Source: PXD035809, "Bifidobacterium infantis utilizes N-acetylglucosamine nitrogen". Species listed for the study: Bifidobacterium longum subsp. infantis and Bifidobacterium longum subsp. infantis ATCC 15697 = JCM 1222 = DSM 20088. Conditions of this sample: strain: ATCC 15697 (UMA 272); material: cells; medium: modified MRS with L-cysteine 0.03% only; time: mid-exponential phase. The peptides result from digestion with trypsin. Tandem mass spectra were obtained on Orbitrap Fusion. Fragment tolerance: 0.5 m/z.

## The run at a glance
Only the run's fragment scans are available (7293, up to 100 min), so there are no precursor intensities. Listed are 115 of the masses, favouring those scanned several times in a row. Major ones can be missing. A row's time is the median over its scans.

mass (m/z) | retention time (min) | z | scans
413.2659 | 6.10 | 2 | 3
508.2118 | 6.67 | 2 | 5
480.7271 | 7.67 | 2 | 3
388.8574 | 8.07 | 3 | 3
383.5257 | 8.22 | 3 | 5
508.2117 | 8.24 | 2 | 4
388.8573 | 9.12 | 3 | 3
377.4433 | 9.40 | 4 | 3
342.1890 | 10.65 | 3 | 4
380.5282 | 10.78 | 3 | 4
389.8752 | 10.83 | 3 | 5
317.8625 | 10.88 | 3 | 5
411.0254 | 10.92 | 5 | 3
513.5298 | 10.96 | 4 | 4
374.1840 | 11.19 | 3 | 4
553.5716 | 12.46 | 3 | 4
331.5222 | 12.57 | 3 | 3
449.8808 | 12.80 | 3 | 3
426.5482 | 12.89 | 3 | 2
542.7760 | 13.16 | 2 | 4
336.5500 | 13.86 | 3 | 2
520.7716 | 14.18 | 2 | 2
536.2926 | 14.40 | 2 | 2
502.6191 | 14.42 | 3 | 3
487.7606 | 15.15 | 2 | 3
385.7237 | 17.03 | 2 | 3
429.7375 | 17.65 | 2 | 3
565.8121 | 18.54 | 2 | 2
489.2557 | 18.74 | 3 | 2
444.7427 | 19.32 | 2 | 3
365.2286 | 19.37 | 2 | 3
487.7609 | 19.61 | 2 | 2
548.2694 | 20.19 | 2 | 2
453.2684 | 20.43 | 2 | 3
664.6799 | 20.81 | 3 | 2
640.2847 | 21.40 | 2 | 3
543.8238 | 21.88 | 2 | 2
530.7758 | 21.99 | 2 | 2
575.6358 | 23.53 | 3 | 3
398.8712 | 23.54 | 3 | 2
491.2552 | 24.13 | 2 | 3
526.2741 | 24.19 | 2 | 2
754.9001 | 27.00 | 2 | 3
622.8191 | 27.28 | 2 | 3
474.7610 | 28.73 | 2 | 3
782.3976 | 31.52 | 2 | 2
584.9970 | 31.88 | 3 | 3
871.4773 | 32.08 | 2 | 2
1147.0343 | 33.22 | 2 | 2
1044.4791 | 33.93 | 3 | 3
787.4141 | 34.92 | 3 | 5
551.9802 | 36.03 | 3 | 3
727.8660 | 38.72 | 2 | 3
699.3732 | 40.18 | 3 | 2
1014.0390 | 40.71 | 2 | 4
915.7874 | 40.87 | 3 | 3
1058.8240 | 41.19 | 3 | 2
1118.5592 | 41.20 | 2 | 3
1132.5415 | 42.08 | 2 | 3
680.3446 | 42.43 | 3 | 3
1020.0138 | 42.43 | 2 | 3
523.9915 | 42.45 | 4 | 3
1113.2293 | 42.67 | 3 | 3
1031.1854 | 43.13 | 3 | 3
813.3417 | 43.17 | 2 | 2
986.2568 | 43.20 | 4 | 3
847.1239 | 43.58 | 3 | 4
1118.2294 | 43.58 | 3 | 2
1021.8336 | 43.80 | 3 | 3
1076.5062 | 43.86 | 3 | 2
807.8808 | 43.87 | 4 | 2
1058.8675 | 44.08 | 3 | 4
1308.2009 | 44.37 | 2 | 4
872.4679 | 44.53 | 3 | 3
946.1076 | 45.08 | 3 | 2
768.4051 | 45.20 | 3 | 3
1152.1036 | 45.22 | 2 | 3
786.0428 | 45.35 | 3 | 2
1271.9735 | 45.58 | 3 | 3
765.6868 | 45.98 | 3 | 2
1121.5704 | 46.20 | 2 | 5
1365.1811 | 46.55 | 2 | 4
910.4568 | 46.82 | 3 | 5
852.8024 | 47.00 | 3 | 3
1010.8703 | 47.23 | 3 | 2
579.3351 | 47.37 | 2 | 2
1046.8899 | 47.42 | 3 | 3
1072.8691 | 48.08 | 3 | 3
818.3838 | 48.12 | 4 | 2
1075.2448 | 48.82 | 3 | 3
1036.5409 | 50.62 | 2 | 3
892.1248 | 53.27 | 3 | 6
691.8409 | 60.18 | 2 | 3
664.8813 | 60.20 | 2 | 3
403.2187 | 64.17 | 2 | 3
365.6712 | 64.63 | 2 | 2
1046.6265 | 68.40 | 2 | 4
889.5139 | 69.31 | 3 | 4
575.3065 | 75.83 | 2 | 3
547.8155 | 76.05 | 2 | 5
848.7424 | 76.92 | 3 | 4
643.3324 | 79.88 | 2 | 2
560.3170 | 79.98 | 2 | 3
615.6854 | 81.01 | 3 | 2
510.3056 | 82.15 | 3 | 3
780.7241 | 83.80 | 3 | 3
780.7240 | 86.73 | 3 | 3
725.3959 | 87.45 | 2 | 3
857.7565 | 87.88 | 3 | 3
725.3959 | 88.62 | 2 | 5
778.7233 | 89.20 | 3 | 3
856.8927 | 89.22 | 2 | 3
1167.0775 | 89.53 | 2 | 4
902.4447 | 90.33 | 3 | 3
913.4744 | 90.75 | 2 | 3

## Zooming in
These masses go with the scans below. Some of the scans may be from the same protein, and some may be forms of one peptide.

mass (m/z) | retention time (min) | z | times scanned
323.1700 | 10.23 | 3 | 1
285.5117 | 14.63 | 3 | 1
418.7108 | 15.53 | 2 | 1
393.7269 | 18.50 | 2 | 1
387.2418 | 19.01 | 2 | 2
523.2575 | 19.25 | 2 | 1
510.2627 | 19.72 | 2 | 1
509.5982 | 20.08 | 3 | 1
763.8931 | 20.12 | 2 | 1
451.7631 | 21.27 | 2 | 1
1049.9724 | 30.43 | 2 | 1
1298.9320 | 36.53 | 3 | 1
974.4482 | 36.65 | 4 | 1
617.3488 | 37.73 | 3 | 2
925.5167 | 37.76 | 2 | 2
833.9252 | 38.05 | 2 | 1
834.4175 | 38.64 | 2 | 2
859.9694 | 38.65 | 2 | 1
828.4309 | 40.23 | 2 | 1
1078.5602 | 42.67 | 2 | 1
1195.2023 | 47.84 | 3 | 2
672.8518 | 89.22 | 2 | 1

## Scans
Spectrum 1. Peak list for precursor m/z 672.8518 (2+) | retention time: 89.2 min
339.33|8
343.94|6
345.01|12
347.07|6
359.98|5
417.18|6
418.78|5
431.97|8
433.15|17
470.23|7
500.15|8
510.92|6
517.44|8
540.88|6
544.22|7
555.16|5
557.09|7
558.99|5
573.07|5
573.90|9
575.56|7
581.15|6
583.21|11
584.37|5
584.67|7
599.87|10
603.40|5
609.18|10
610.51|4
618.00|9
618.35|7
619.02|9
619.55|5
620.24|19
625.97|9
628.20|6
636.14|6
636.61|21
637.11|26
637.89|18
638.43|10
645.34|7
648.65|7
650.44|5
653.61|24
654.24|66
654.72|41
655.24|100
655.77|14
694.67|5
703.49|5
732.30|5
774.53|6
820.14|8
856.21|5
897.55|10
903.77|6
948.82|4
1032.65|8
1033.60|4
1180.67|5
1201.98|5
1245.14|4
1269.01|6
Explained peaks: none made
Best candidate: no confident match

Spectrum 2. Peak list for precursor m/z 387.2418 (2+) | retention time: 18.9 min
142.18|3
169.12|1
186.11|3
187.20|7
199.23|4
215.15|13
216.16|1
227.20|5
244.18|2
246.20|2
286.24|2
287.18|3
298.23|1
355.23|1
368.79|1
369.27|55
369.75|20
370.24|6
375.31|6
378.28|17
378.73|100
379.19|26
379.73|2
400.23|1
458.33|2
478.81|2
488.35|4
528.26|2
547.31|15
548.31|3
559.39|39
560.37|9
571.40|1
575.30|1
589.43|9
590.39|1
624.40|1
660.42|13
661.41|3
Explained peaks:
- prec-H2O++, 378.73
- y5, 559.39
- prec-NH3++, 379.19
- y6, 660.42
- b2, 215.15
- y5 isotope, 560.37
- a2, 187.20
- y2-NH3, 227.20
- y6 isotope, 661.41
Best candidate: ITTTLPK (prob. 0.65); other (prob. 0.35)
Protein: Large ribosomal subunit protein bL17 (rplQ, B7GNB3), if the peptide is right

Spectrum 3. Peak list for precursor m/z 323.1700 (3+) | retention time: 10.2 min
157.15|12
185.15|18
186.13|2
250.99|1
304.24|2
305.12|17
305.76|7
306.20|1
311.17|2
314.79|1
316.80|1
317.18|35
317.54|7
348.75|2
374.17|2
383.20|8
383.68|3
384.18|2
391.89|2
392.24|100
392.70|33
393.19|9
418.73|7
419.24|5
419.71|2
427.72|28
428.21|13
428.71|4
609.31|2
Explained peaks:
- y7++, 392.24
- prec-H2O+++, 317.18
- y8++, 427.72
- b2, 185.15
- y5++, 305.12
- a2 or y1-H2O, 157.15
- y7-H2O++, 383.20
- y8-H2O++, 418.73
- y6++, 348.75
- y2, 304.24
- y5, 609.31
Best candidate: LASSPAHER (prob. 0.99)
Protein: Large ribosomal subunit protein bL17 (rplQ, B7GNB3)

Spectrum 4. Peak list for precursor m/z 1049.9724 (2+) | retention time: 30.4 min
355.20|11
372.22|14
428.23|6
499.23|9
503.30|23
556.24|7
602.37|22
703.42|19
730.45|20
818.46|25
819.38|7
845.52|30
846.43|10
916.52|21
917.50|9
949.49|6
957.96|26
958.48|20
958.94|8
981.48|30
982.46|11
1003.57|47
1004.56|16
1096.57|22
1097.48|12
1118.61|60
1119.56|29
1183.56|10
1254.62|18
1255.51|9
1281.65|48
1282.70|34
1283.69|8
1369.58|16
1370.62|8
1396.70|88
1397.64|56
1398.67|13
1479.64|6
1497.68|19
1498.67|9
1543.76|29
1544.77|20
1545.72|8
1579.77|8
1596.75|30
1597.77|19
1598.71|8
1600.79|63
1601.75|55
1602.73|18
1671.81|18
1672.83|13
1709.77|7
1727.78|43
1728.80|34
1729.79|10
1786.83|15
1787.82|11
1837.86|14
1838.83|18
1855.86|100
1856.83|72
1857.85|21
Explained peaks:
- b17, 1855.86
- y12, 1396.70
- b17 isotope, 1856.83
- y14, 1600.79
- y10, 1118.61
- y12 isotope, 1397.64
- y14 isotope, 1601.75
- y11, 1281.65
- y9, 1003.57
- b16, 1727.78
- y11 isotope, 1282.70
- b16 isotope, 1728.80
- b15, 1596.75
- b9, 981.48
- y7, 845.52
- y10 isotope, 1119.56
- y13, 1543.76
- y17++, 957.96
- b8, 818.46
- y4, 503.30
- b10, 1096.57
- y5, 602.37
- y8, 916.52
- y13 isotope, 1544.77
- y6, 730.45
- b15 isotope, 1597.77
- b14, 1497.68
- b7, 703.42
- b12, 1254.62
- b17-NH3, 1838.83
- y15, 1671.81
- b13, 1369.58
- y9 isotope, 1004.56
- y16, 1786.83
- y3, 372.22
- b17-H2O, 1837.86
- y15 isotope, 1672.83
- b10 isotope, 1097.48
- y3-NH3, 355.20
- b9 isotope, 982.46
- y16 isotope, 1787.82
- b11, 1183.56
- y7 isotope, 846.43
- b12 isotope, 1255.51
- b14 isotope, 1498.67
- b5, 499.23
- y8 isotope, 917.50
- b13 isotope, 1370.62
- b15-NH3, 1579.77
- b16-H2O, 1709.77
- b8 isotope, 819.38
- b6, 556.24
- b4, 428.23
- b14-H2O, 1479.64
Best candidate: ALQDAGFDYDSADQVMQPK (prob. 0.99)
Protein: Probable transcriptional regulatory protein Blon_1155/BLIJ_1182 (Blon_1155, B7GR15)

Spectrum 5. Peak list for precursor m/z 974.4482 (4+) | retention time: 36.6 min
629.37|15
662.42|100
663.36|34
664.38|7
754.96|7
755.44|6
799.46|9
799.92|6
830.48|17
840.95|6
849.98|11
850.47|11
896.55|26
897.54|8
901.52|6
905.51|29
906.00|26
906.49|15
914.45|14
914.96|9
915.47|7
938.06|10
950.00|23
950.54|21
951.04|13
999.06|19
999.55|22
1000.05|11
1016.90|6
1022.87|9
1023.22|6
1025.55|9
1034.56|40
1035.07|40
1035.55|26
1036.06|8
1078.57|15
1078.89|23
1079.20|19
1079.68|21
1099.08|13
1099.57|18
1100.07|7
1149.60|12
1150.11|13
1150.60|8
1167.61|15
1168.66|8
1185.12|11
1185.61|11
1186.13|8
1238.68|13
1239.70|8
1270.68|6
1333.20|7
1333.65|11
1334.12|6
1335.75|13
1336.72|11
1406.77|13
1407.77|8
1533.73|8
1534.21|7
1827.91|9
Explained peaks:
- y6, 662.42
- y21++, 1034.56
- y6 isotope, 663.36
- b9, 896.55
- b19++, 950.00
- y8, 830.48
- b11-H2O, 1078.57
- b6, 629.37
- y27++, 1335.75
- y22++, 1099.08
- y23++, 1149.60
- y24++, 1185.12
- b10, 1025.55
- b18, 1827.91
- b9 isotope, 897.54
- b27++, 1333.20
- y9, 901.52
Best candidate: VAEEEAPAVEAEATEATEAPVEEAAAVEAEAPADAEKAE (prob. 0.90)
Protein: Large ribosomal subunit protein bL17 (rplQ, B7GNB3)

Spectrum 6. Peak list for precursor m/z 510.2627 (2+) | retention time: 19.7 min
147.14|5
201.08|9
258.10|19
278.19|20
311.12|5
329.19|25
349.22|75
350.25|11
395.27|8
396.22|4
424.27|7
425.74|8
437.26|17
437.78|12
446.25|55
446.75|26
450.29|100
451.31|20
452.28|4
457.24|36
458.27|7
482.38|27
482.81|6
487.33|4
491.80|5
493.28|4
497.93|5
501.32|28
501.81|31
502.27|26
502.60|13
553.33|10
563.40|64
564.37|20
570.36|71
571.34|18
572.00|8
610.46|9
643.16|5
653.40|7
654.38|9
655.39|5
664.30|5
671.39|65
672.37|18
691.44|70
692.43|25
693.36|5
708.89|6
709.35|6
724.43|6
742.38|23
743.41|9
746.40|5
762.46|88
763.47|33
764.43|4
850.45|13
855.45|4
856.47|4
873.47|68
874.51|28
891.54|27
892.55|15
Explained peaks:
- y4, 450.29
- y7, 762.46
- y3, 349.22
- b6, 570.36
- y6, 691.44
- b9, 873.47
- b7, 671.39
- y5, 563.40
- y8++, 446.25
- b5, 457.24
- y7 isotope, 763.47
- prec-H2O++, 501.32
- y8, 891.54
- b4, 329.19
- y6 isotope, 692.43
- b8, 742.38
- y5 isotope, 564.37
- y4 isotope, 451.31
- y2, 278.19
- b3, 258.10
- b6 isotope, 571.34
- b7 isotope, 672.37
- y8 isotope, 892.55
- y3 isotope, 350.25
- b6-NH3, 553.33
- b7-NH3, 654.38
- b8 isotope, 743.41
- b5 isotope, 458.27
- b7-H2O, 653.40
- b8-H2O, 724.43
- b4-H2O, 311.12
- b7-NH3 isotope, 655.39
- y1, 147.14
- b9-H2O, 855.45
Best candidate: GAEAQITAMK (prob. 0.99)
Protein: Large ribosomal subunit protein bL9 (rplI, B7GTS5)

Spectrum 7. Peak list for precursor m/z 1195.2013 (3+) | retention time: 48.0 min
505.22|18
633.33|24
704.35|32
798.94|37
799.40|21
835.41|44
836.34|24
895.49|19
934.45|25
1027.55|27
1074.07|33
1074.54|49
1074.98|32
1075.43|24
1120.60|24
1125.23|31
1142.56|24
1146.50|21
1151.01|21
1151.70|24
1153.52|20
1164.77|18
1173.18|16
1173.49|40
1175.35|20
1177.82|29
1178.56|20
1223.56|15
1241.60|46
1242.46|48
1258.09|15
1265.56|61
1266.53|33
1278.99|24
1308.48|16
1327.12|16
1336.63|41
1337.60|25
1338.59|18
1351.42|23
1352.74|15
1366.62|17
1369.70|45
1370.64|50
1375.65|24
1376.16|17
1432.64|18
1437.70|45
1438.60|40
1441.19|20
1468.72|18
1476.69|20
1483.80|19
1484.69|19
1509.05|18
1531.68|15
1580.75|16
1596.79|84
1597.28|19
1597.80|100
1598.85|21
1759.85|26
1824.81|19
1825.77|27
Explained peaks:
- b14 or b28++, 1596.79
- y11, 1265.56
- b11, 1241.60
- y13, 1437.70
- b12, 1369.70
- y7, 835.41
- y12, 1336.63
- y13 isotope, 1438.60
- b14++, 798.94
- b18++, 1074.07
- y11 isotope, 1266.53
- y6, 704.35
- b9, 1027.55
- b15, 1759.85
- y12 isotope, 1337.60
- y8, 934.45
- y7 isotope, 836.34
- b10, 1142.56
- y5, 633.33
- b7, 799.40
- y10, 1178.56
- b8-NH3, 895.49
- b13, 1483.80
- y16, 1824.81
- b13 isotope, 1484.69
- y4, 505.22
- b12-NH3, 1352.74
- b11-H2O, 1223.56
Best candidate: LIDNLDDLDDVQNIYSNWTASDEVMAQLDEE (prob. 0.99)
Protein: Probable transcriptional regulatory protein Blon_1155/BLIJ_1182 (Blon_1155, B7GR15) (or a close relative)

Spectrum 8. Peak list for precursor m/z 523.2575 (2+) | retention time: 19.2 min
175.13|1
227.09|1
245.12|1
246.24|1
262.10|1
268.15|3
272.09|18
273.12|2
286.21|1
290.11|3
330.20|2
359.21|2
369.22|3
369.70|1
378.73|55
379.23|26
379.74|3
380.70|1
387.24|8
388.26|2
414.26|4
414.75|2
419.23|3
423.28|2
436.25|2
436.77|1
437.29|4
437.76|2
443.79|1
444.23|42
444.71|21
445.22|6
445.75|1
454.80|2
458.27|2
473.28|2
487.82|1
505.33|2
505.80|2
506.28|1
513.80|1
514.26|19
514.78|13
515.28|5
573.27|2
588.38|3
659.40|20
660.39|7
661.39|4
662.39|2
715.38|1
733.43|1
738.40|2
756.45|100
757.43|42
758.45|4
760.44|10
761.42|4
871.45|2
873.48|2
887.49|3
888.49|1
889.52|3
Explained peaks:
- y7, 756.45
- y7++, 378.73
- y8++, 444.23
- y7 isotope, 757.43
- y6, 659.40
- prec-H2O++, 514.26
- b3-H2O, 272.09
- b4, 387.24
- y6 isotope, 660.39
- b4-H2O, 369.22
- y5, 588.38
- y8, 887.49
- b3, 290.11
- y4, 473.28
- b4 isotope, 388.26
- y8 isotope, 888.49
Best candidate: ASMPADNIAR (prob. 0.99)
Protein: Probable transcriptional regulatory protein Blon_1155/BLIJ_1182 (Blon_1155, B7GR15) (or a close relative)

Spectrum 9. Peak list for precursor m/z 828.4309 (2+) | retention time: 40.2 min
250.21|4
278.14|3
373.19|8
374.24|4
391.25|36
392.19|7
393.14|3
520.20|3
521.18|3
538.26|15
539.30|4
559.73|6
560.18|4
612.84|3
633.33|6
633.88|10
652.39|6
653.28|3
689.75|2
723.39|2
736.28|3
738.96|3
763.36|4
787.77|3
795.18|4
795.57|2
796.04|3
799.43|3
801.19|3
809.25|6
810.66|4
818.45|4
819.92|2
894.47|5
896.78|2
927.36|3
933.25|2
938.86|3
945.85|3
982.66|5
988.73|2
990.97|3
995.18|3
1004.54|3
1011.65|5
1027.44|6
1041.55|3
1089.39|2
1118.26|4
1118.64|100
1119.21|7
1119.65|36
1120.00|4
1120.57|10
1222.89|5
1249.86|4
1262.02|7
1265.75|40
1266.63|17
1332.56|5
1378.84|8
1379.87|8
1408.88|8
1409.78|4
Explained peaks:
- y10, 1118.64
- y11, 1265.75
- b3, 391.25
- y11 isotope, 1266.63
- b4, 538.26
- b3-H2O, 373.19
- b12, 1408.88
- y12, 1378.84
- y12 isotope, 1379.87
- b3 isotope, 392.19
- y5, 652.39
- b4 isotope, 539.30
- y7-H2O, 818.45
- b6, 763.36
- a2, 250.21
- b12 isotope, 1409.78
- y5 isotope, 653.28
- b2, 278.14
- y6, 723.39
Best candidate: NYLFPQGLAFAWTK (prob. 0.99)
Protein: Large ribosomal subunit protein bL9 (rplI, B7GTS5)

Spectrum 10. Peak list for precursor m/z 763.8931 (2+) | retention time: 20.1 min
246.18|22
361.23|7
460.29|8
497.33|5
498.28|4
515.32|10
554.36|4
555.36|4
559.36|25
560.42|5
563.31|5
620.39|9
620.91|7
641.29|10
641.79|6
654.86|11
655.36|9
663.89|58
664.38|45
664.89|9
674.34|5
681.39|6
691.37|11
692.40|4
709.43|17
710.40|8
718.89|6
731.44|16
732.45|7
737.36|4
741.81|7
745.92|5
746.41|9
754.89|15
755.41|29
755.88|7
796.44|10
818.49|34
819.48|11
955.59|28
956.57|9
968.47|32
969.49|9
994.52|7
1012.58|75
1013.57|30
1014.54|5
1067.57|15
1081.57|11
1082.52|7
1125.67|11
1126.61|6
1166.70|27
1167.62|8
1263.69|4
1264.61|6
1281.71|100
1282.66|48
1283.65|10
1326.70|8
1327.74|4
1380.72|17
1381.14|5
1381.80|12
Explained peaks:
- b13, 1281.71
- y10, 1012.58
- y13++, 663.89
- b13 isotope, 1282.66
- y8, 818.49
- b10, 968.47
- y10 isotope, 1013.57
- y9, 955.59
- b12, 1166.70
- y5, 559.36
- y2, 246.18
- b14, 1380.72
- b7, 709.43
- y7, 731.44
- prec-H2O++, 754.89
- b11, 1067.57
- y11, 1125.67
- y8 isotope, 819.48
- y13-H2O++, 654.86
- b7-H2O, 691.37
- b8, 796.44
- b5, 515.32
- y12++, 620.39
- b10 isotope, 969.49
- y9 isotope, 956.57
- y13, 1326.70
- b7 isotope, 710.40
- y4, 460.29
- b12 isotope, 1167.62
- y3, 361.23
- y10-H2O, 994.52
- y7 isotope, 732.45
- b13-NH3, 1264.61
- y11 isotope, 1126.61
- a7, 681.39
- b5-H2O, 497.33
- y6, 674.34
- y11++, 563.31
- y5 isotope, 560.42
- b13-H2O, 1263.69
- b6-NH3, 555.36
- y13 isotope, 1327.74
- b6-H2O, 554.36
Best candidate: TVSNLGHSGDVVDVK (prob. 0.99)
Protein: Large ribosomal subunit protein bL9 (rplI, B7GTS5)

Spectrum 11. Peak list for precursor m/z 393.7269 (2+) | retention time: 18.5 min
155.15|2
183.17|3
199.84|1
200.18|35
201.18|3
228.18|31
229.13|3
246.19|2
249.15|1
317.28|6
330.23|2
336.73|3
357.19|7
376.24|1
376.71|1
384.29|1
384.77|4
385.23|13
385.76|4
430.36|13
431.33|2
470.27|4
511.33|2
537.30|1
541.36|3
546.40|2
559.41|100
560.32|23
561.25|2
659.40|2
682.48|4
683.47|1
Explained peaks:
- y5, 559.41
- a2, 200.18
- b2, 228.18
- y5 isotope, 560.32
- y4, 430.36
- b3, 357.19
- y3, 317.28
- b4, 470.27
- prec-H2O++, 384.77
- y6++, 336.73
- y4 isotope, 431.33
- y2, 246.19
Best candidate: NIEIAAR (prob. 0.99)
Protein: Probable transcriptional regulatory protein Blon_1155/BLIJ_1182 (Blon_1155, B7GR15) (or a close relative)

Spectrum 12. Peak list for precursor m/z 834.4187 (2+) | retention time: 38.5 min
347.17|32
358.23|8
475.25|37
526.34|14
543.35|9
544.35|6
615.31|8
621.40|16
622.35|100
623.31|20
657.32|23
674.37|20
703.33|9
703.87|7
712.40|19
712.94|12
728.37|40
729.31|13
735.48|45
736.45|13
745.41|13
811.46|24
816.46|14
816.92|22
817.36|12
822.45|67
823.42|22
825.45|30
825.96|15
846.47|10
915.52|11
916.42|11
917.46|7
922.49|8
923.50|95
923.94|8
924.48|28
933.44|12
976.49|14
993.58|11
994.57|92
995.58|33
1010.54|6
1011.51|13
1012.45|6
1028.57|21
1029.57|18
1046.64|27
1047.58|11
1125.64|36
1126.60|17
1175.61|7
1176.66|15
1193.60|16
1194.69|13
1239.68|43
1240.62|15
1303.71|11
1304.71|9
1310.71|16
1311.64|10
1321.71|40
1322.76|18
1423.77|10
Explained peaks:
- y5, 622.35
- y8, 923.50
- y9, 994.57
- y7, 822.45
- y6, 735.48
- y11, 1239.68
- b12, 1321.71
- b7-NH3, 728.37
- y4, 475.25
- y10, 1125.64
- y9 isotope, 995.58
- y3, 347.17
- prec-H2O++, 825.45
- b10, 1046.64
- b6-NH3, 657.32
- y7 isotope, 823.42
- b10-H2O, 1028.57
- b6, 674.37
- y5 isotope, 623.31
- y13++, 712.40
- b12 isotope, 1322.76
- y10 isotope, 1126.60
- b11, 1193.60
- y12, 1310.71
- b11-NH3, 1176.66
- y11 isotope, 1240.62
- y9-H2O, 976.49
- b5-NH3, 526.34
- b7, 745.41
- b7-NH3 isotope, 729.31
- y6 isotope, 736.45
- b11 isotope, 1194.69
- b9, 933.44
- b9-NH3, 916.42
- b10 isotope, 1047.58
- b12-H2O, 1303.71
- b9-H2O, 915.52
- y12 isotope, 1311.64
- y13, 1423.77
- b8, 846.47
- b5, 543.35
- b3, 358.23
- b11-H2O, 1175.61
- b9-NH3 isotope, 917.46
Best candidate: LMLANMATSLFQN[Deamidated]GR (prob. 0.85); other (prob. 0.15)
Protein: Large ribosomal subunit protein bL17 (rplQ, B7GNB3)

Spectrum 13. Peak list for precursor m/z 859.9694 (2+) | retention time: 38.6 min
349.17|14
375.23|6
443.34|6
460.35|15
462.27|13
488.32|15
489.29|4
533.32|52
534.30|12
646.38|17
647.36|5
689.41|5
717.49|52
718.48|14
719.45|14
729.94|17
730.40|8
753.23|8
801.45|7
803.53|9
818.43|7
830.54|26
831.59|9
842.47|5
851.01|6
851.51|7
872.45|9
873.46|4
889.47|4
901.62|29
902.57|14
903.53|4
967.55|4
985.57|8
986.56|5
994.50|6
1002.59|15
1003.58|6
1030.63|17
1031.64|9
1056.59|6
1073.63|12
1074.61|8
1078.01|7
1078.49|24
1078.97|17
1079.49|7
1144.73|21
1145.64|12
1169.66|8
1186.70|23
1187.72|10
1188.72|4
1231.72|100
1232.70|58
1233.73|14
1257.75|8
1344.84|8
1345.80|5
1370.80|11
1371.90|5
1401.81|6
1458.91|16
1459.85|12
Explained peaks:
- y12, 1231.72
- y12 isotope, 1232.70
- y7, 717.49
- y5, 533.32
- y9, 901.62
- y8, 830.54
- b12, 1186.70
- y11, 1144.73
- y6, 646.38
- y15++, 729.94
- y10, 1030.63
- y15, 1458.91
- a5, 460.35
- b5, 488.32
- b10, 1002.59
- y7 isotope, 718.48
- y9 isotope, 902.57
- y3, 349.17
- y4, 462.27
- y15 isotope, 1459.85
- b11, 1073.63
- y5 isotope, 534.30
- y11 isotope, 1145.64
- b14, 1370.80
- b12 isotope, 1187.72
- y10 isotope, 1031.64
- y8 isotope, 831.59
- y16++, 803.53
- b9-NH3, 872.45
- b12-NH3, 1169.66
- b13, 1257.75
- b10-NH3, 985.57
- b11 isotope, 1074.61
- y13, 1344.84
- b8-NH3, 801.45
- b8, 818.43
- b10 isotope, 1003.58
- b4, 375.23
- prec-H2O++, 851.01
- y14, 1401.81
- b11-NH3, 1056.59
- y6 isotope, 647.36
- b14 isotope, 1371.90
- b7, 689.41
- y13 isotope, 1345.80
- b10-NH3 isotope, 986.56
- b9, 889.47
- b5 isotope, 489.29
- b9-NH3 isotope, 873.46
Best candidate: LFGGISNEAIAIALSDK (prob. 0.99)
Protein: Large ribosomal subunit protein bL9 (rplI, B7GTS5)

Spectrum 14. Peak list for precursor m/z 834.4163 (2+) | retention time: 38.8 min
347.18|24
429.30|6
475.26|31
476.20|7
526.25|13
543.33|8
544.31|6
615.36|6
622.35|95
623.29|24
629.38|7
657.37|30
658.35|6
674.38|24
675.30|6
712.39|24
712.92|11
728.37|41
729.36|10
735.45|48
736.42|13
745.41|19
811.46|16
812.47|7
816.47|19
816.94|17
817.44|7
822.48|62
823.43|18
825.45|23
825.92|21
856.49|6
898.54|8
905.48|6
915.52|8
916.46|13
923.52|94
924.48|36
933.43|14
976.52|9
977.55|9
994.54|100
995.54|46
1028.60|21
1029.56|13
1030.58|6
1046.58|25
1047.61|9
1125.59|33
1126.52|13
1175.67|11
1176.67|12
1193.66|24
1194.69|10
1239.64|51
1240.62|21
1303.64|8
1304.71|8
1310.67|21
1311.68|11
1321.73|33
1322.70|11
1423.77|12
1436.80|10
The same precursor as scan 12 and at about the same time. Recurring here: that scan's y7, y8, y9, y10, y11, y12, y13 and y13++.
Explained peaks:
- y9, 994.54
- y5, 622.35
- y8, 923.52
- y7, 822.48
- y11, 1239.64
- y6, 735.45
- y9 isotope, 995.54
- b7-NH3, 728.37
- y8 isotope, 924.48
- y10, 1125.59
- b12, 1321.73
- y4, 475.26
- b6-NH3, 657.37
- b10, 1046.58
- y5 isotope, 623.29
- b11, 1193.66
- b6, 674.38
- y3, 347.18
- y13++, 712.39
- prec-H2O++, 825.45
- b10-H2O, 1028.60
- y11 isotope, 1240.62
- y12, 1310.67
- b7, 745.41
- y7 isotope, 823.43
- b9, 933.43
- y10 isotope, 1126.52
- b5-NH3, 526.25
- b9-NH3, 916.46
- y6 isotope, 736.42
- b11-NH3, 1176.67
- y13, 1423.77
- y12 isotope, 1311.68
- b12 isotope, 1322.70
- b11-H2O, 1175.67
- b11 isotope, 1194.69
- b7-NH3 isotope, 729.36
- b13, 1436.80
- b10 isotope, 1047.61
- y9-H2O, 976.52
- b12-NH3, 1304.71
- b5, 543.33
- b12-H2O, 1303.64
- b9-H2O, 915.52
- y4 isotope, 476.20
- b4, 429.30
- b6-NH3 isotope, 658.35
- b6 isotope, 675.30
Best candidate: LMLANMATSLFQN[Deamidated]GR (prob. 0.95)
Protein: Large ribosomal subunit protein bL17 (rplQ, B7GNB3)

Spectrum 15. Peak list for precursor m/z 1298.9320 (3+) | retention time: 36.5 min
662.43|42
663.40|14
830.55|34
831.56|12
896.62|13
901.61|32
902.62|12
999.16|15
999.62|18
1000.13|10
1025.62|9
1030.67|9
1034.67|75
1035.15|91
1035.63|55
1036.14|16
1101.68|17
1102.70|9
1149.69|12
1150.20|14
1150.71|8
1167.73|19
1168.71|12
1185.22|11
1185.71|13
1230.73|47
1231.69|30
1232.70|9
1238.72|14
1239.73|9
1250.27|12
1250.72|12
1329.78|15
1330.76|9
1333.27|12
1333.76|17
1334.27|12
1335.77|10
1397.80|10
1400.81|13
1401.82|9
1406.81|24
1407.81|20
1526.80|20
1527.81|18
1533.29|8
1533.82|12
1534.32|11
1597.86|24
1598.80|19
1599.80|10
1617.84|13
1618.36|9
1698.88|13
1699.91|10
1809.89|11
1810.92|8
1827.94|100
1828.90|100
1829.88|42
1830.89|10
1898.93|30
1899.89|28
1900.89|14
Same neutral mass as scan 5, at another charge and at about the same time. Recurring here: that scan's b27++, y6, y8, y9, y21++, y23++, y24++ and y27++.
Explained peaks:
- b18, 1827.94
- b18 isotope, 1828.90
- y21++, 1034.67
- y12, 1230.73
- y6, 662.43
- y8, 830.55
- y9, 901.61
- b19, 1898.93
- y12 isotope, 1231.69
- b19 isotope, 1899.89
- b16, 1597.86
- b15, 1526.80
- b16 isotope, 1598.80
- b15 isotope, 1527.81
- y11, 1101.68
- y13, 1329.78
- y6 isotope, 663.40
- b17, 1698.88
- y14, 1400.81
- b9, 896.62
- y9 isotope, 902.62
- y23++, 1149.69
- b27++, 1333.27
- y8 isotope, 831.56
- b18-H2O, 1809.89
- y24++, 1185.22
- b17 isotope, 1699.91
- y27++, 1335.77
- b14, 1397.80
- y11 isotope, 1102.70
- y13 isotope, 1330.76
- y14 isotope, 1401.82
- b10, 1025.62
- y10, 1030.67
- b18-H2O isotope, 1810.92
- b31++, 1533.29
Best candidate: VAEEEAPAVEAEATEATEAPVEEAAAVEAEAPADAEKAE (prob. 0.90)
Protein: Large ribosomal subunit protein bL17 (rplQ, B7GNB3)

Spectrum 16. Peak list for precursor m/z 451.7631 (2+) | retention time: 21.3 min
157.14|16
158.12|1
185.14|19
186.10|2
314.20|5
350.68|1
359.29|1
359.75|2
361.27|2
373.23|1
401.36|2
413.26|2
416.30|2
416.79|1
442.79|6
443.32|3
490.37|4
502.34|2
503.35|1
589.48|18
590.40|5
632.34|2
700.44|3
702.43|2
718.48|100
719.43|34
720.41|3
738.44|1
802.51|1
Explained peaks:
- y6, 718.48
- y6 isotope, 719.43
- b2, 185.14
- y5, 589.48
- a2, 157.14
- prec-H2O++, 442.79
- b3, 314.20
- y5 isotope, 590.40
- y4, 490.37
- y6-H2O, 700.44
- b4, 413.26
- y6++, 359.75
- y3, 361.27
- b7-H2O, 738.44
Best candidate: AIEVETIK (prob. 0.99)
Protein: Large ribosomal subunit protein bL9 (rplI, B7GTS5)

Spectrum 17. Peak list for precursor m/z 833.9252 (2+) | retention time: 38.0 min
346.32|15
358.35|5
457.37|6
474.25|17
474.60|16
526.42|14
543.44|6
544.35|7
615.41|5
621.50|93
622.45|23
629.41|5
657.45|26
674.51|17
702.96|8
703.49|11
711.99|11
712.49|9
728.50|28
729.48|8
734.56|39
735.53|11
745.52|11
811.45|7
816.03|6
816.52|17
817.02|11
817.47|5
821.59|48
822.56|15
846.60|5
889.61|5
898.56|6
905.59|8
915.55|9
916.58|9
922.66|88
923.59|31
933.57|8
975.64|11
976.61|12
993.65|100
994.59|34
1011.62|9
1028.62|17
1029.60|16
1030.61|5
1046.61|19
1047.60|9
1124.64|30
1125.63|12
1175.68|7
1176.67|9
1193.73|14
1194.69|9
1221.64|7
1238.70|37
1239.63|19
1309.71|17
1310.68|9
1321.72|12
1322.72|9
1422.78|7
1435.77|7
Compared with scan 14, the neutral mass is about 0.98 Da lighter. Shared peaks include that scan's b5, b6, b7, b9, b10, b11, b12 and y13++.
Explained peaks:
- y9, 993.65
- y5, 621.50
- y8, 922.66
- y7, 821.59
- y6, 734.56
- y11, 1238.70
- y9 isotope, 994.59
- y8 isotope, 923.59
- y10, 1124.64
- b7-NH3, 728.50
- b6-NH3, 657.45
- y5 isotope, 622.45
- b10, 1046.61
- y11 isotope, 1239.63
- b10-H2O, 1028.62
- y12, 1309.71
- y4, 474.25
- b6, 674.51
- y3, 346.32
- y7 isotope, 822.56
- b11, 1193.73
- b5-NH3, 526.42
- y10 isotope, 1125.63
- y9-NH3, 976.61
- b12, 1321.72
- b7, 745.52
- y6 isotope, 735.53
- y13++, 711.99
- y9-H2O, 975.64
- b11 isotope, 1194.69
- b10 isotope, 1047.60
- b11-NH3, 1176.67
- b9-NH3, 916.58
- b9-H2O, 915.55
- y12 isotope, 1310.68
- b12 isotope, 1322.72
- b7-NH3 isotope, 729.48
- b9, 933.57
- y13-H2O++, 702.96
- y11-NH3, 1221.64
- b13, 1435.77
- y13, 1422.78
- b11-H2O, 1175.68
- y4-NH3, 457.37
- b5, 543.44
- b8, 846.60
- b3, 358.35
Best candidate: LMLANMATSLFQNGR (prob. 0.99)
Protein: Large ribosomal subunit protein bL17 (rplQ, B7GNB3)

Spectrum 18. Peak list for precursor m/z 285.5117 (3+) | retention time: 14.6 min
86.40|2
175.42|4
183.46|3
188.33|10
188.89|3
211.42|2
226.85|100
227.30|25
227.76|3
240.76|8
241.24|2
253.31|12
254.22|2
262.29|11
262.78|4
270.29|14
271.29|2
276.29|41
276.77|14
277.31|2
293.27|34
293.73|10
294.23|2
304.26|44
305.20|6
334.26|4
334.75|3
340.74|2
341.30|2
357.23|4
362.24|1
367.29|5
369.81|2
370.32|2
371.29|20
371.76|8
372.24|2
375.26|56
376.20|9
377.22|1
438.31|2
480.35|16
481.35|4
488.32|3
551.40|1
Explained peaks:
- y3, 375.26
- y2, 304.26
- b5++, 276.29
- y5++, 293.27
- y6++, 371.29
- b4, 480.35
- b2, 270.29
- b2-NH3, 253.31
- y3++, 188.33
- y3 isotope, 376.20
- b4++, 240.76
- b3, 367.29
- b4 isotope, 481.35
- y3-H2O, 357.23
- y4, 488.32
- b5, 551.40
Best candidate: LRPLAER (prob. 0.99)
Protein: Large ribosomal subunit protein bL17 (rplQ, B7GNB3)

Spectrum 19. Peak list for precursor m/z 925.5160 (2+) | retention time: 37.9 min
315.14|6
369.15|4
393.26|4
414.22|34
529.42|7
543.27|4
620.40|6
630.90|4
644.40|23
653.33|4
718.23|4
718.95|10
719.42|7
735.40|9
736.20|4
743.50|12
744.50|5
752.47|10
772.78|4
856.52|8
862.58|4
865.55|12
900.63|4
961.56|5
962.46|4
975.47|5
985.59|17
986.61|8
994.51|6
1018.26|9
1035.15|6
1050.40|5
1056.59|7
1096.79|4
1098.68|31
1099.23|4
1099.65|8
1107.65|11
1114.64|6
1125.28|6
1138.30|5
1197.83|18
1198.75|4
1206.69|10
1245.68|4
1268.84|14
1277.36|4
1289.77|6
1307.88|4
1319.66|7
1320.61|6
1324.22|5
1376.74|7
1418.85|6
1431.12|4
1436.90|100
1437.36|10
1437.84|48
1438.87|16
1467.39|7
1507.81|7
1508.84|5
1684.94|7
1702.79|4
Explained peaks:
- y14, 1436.90
- b5 or y4, 414.22
- y10, 1098.68
- y6, 644.40
- y11, 1197.83
- y9, 985.59
- y12, 1268.84
- y7, 743.50
- b10, 865.55
- b12, 1107.65
- b9, 752.47
- y14++, 718.95
- b13, 1206.69
- b9-NH3, 735.40
- y8, 856.52
- y9 isotope, 986.61
- y15, 1507.81
- b11, 994.51
- a4, 315.14
- b14-H2O, 1289.77
- y7 isotope, 744.50
- y15 isotope, 1508.84
- b14, 1307.88
- y5, 543.27
- y11 isotope, 1198.75
- b8, 653.33
Best candidate: VGDAAPAAVIELVTEPVAK (prob. 0.99)
Protein: Large ribosomal subunit protein bL17 (rplQ, B7GNB3)

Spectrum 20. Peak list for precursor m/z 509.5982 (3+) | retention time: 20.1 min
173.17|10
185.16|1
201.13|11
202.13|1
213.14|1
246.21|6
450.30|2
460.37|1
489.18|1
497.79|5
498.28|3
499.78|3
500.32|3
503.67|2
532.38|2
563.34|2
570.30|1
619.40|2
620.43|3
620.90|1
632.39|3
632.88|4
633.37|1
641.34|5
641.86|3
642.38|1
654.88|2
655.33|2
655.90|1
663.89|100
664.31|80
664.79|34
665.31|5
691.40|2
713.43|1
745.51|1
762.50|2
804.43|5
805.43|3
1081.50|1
Same neutral mass as scan 10, at another charge and at about the same time. Shared peaks include that scan's y2, y11++, y12++ and y13++.
Explained peaks:
- y13++, 663.89
- b2, 201.13
- a2, 173.17
- y2, 246.21
- b13++, 641.34
- y10-H2O++, 497.79
- b13-H2O++, 632.39
- y12++, 620.43
- prec-H2O+++, 503.67
- y13-H2O++, 654.88
- y11++, 563.34
Best candidate: TVSNLGHSGDVVDVK (prob. 0.90)
Protein: Large ribosomal subunit protein bL9 (rplI, B7GTS5)

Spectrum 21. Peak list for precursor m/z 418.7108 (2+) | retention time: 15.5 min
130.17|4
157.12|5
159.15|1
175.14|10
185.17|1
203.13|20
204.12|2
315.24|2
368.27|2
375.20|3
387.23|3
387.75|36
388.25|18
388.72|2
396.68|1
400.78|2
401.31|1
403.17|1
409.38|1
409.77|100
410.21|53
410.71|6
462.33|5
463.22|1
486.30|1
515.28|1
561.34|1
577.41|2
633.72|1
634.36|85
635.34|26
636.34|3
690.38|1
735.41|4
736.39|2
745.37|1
Explained peaks:
- prec-H2O++, 409.77
- y6, 634.36
- y6 isotope, 635.34
- b2, 203.13
- a2, 175.14
- y4, 462.33
- y1-NH3, 130.17
- y7, 735.41
- b4, 375.20
- y7++, 368.27
- y3, 315.24
- y7 isotope, 736.39
- y4 isotope, 463.22
- b7, 690.38
Best candidate: TTGDFPAK (prob. 0.99)
Protein: Large ribosomal subunit protein bL9 (rplI, B7GTS5)

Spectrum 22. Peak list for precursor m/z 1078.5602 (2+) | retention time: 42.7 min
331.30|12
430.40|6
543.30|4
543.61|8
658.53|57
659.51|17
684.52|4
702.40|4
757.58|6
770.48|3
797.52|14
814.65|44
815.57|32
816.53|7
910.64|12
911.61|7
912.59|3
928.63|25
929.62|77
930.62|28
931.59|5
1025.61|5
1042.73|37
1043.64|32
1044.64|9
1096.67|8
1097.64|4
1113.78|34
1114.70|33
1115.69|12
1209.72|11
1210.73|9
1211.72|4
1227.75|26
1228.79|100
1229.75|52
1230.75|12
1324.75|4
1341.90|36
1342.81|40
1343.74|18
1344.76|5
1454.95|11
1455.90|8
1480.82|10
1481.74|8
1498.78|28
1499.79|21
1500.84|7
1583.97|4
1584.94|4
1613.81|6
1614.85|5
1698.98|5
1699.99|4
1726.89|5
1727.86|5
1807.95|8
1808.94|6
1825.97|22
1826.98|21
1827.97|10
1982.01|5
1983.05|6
Explained peaks:
- y12, 1228.79
- y9, 929.62
- y6, 658.53
- y12 isotope, 1229.75
- y8, 814.65
- b13, 1342.81
- y10, 1042.73
- y13, 1341.90
- y11, 1113.78
- b15, 1498.78
- y9 isotope, 930.62
- b12, 1227.75
- b9, 928.63
- b18, 1825.97
- b15 isotope, 1499.79
- b18 isotope, 1826.98
- b13 isotope, 1343.74
- y6 isotope, 659.51
- b8-H2O, 797.52
- b9-H2O, 910.64
- y3, 331.30
- b12-H2O, 1209.72
- y14, 1454.95
- b15-H2O, 1480.82
- b11-H2O, 1096.67
- b18-H2O, 1807.95
- b15-H2O isotope, 1481.74
- y5, 543.61
- y14 isotope, 1455.90
- y7, 757.58
- b16, 1613.81
- b18-H2O isotope, 1808.94
- b20 isotope, 1983.05
- b17, 1726.89
- b20, 1982.01
- b17 isotope, 1727.86
- b16 isotope, 1614.85
- b7-H2O, 684.52
- y15, 1583.97
- y15 isotope, 1584.94
- b7, 702.40
Best candidate: GALSEDELIDALDGVDLVGVR (prob. 0.99)
Protein: D-3-phosphoglycerate dehydrogenase (Blon_0845, B7GQ67)

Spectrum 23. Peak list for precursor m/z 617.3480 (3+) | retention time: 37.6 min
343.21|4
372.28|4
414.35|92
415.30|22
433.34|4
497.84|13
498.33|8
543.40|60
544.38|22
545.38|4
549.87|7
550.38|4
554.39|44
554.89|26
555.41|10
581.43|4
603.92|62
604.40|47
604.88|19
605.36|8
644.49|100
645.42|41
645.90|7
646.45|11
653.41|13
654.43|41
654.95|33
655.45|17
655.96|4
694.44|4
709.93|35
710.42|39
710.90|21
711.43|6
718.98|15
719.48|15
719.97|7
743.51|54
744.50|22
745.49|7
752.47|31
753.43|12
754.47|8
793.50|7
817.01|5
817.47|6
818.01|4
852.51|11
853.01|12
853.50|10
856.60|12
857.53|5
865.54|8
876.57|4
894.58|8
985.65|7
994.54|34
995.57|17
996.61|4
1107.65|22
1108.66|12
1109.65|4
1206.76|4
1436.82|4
The same neutral mass as scan 19, at another charge and at about the same time. The peaks in common include that scan's b11, b12, b13, y5, y6, y7, y8 and y9.
Explained peaks:
- y6, 644.49
- y4, 414.35
- b13++, 603.92
- y5, 543.40
- y7, 743.51
- b12++, 554.39
- b14++, 654.43
- y6 isotope, 645.42
- b11, 994.54
- b9, 752.47
- y4 isotope, 415.30
- b12, 1107.65
- y7 isotope, 744.50
- y5 isotope, 544.38
- b11 isotope, 995.57
- y14++ or b15++, 718.98
- b11++, 497.84
- b8, 653.41
- b9 isotope, 753.43
- b12 isotope, 1108.66
- y8, 856.60
- b18++, 852.51
- b10, 865.54
- y10++, 549.87
- y9, 985.65
- y8 isotope, 857.53
- b17++, 817.01
- b10++, 433.34
- b13, 1206.76
- b4, 343.21
- y7++, 372.28
Best candidate: VGDAAPAAVIELVTEPVAK (prob. 0.99)
Protein: Large ribosomal subunit protein bL17 (rplQ, B7GNB3)

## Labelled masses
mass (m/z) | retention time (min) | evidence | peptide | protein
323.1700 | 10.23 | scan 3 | LASSPAHER | rplQ
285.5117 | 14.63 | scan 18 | LRPLAER | rplQ
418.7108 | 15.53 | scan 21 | TTGDFPAK | rplI
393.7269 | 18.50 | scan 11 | NIEIAAR | Blon_1155 (or a close relative)
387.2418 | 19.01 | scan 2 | ITTTLPK (uncertain) | rplQ, if the peptide is right
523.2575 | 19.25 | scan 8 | ASMPADNIAR | Blon_1155 (or a close relative)
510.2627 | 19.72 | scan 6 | GAEAQITAMK | rplI
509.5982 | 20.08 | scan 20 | TVSNLGHSGDVVDVK | rplI
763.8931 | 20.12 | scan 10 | TVSNLGHSGDVVDVK | rplI
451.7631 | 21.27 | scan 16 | AIEVETIK | rplI
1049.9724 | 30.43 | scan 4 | ALQDAGFDYDSADQVMQPK | Blon_1155
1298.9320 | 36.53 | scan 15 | VAEEEAPAVEAEATEATEAPVEEAAAVEAEAPADAEKAE | rplQ
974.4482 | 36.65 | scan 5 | VAEEEAPAVEAEATEATEAPVEEAAAVEAEAPADAEKAE | rplQ
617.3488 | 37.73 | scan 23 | VGDAAPAAVIELVTEPVAK | rplQ
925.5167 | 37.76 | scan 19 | VGDAAPAAVIELVTEPVAK | rplQ
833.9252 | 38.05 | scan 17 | LMLANMATSLFQNGR | rplQ
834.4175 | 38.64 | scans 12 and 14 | LMLANMATSLFQN[Deamidated]GR | rplQ
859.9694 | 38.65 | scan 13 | LFGGISNEAIAIALSDK | rplI
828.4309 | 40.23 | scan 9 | NYLFPQGLAFAWTK | rplI
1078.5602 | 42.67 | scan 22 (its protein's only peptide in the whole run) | GALSEDELIDALDGVDLVGVR | D-3-phosphoglycerate dehydrogenase (B7GQ67) (rests on one peptide)
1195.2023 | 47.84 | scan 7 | LIDNLDDLDDVQNIYSNWTASDEVMAQLDEE | Blon_1155 (or a close relative)
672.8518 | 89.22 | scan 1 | no label | -

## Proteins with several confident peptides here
- Scans 3, 5, 12, 14, 15, 17, 18, 19 and 23: 5 peptides of Large ribosomal subunit protein bL17 (rplQ, B7GNB3). These scans cover residues 10-33, 44-50, 104-122 and 135-173 of its 173 residues. Scan 2 may belong here too.
- Scans 4, 7, 8 and 11: 4 peptides of Probable transcriptional regulatory protein Blon_1155/BLIJ_1182 (Blon_1155, B7GR15). These scans cover residues 31-37, 59-68, 187-205 and 221-251 of its 251 residues. 3 of the peptides could also come from a close relative.
- Scans 6, 9, 10, 13, 16, 20 and 21: 6 peptides of Large ribosomal subunit protein bL9 (rplI, B7GTS5). These scans cover residues 11-25, 31-54, 92-108 and 115-130 of its 148 residues.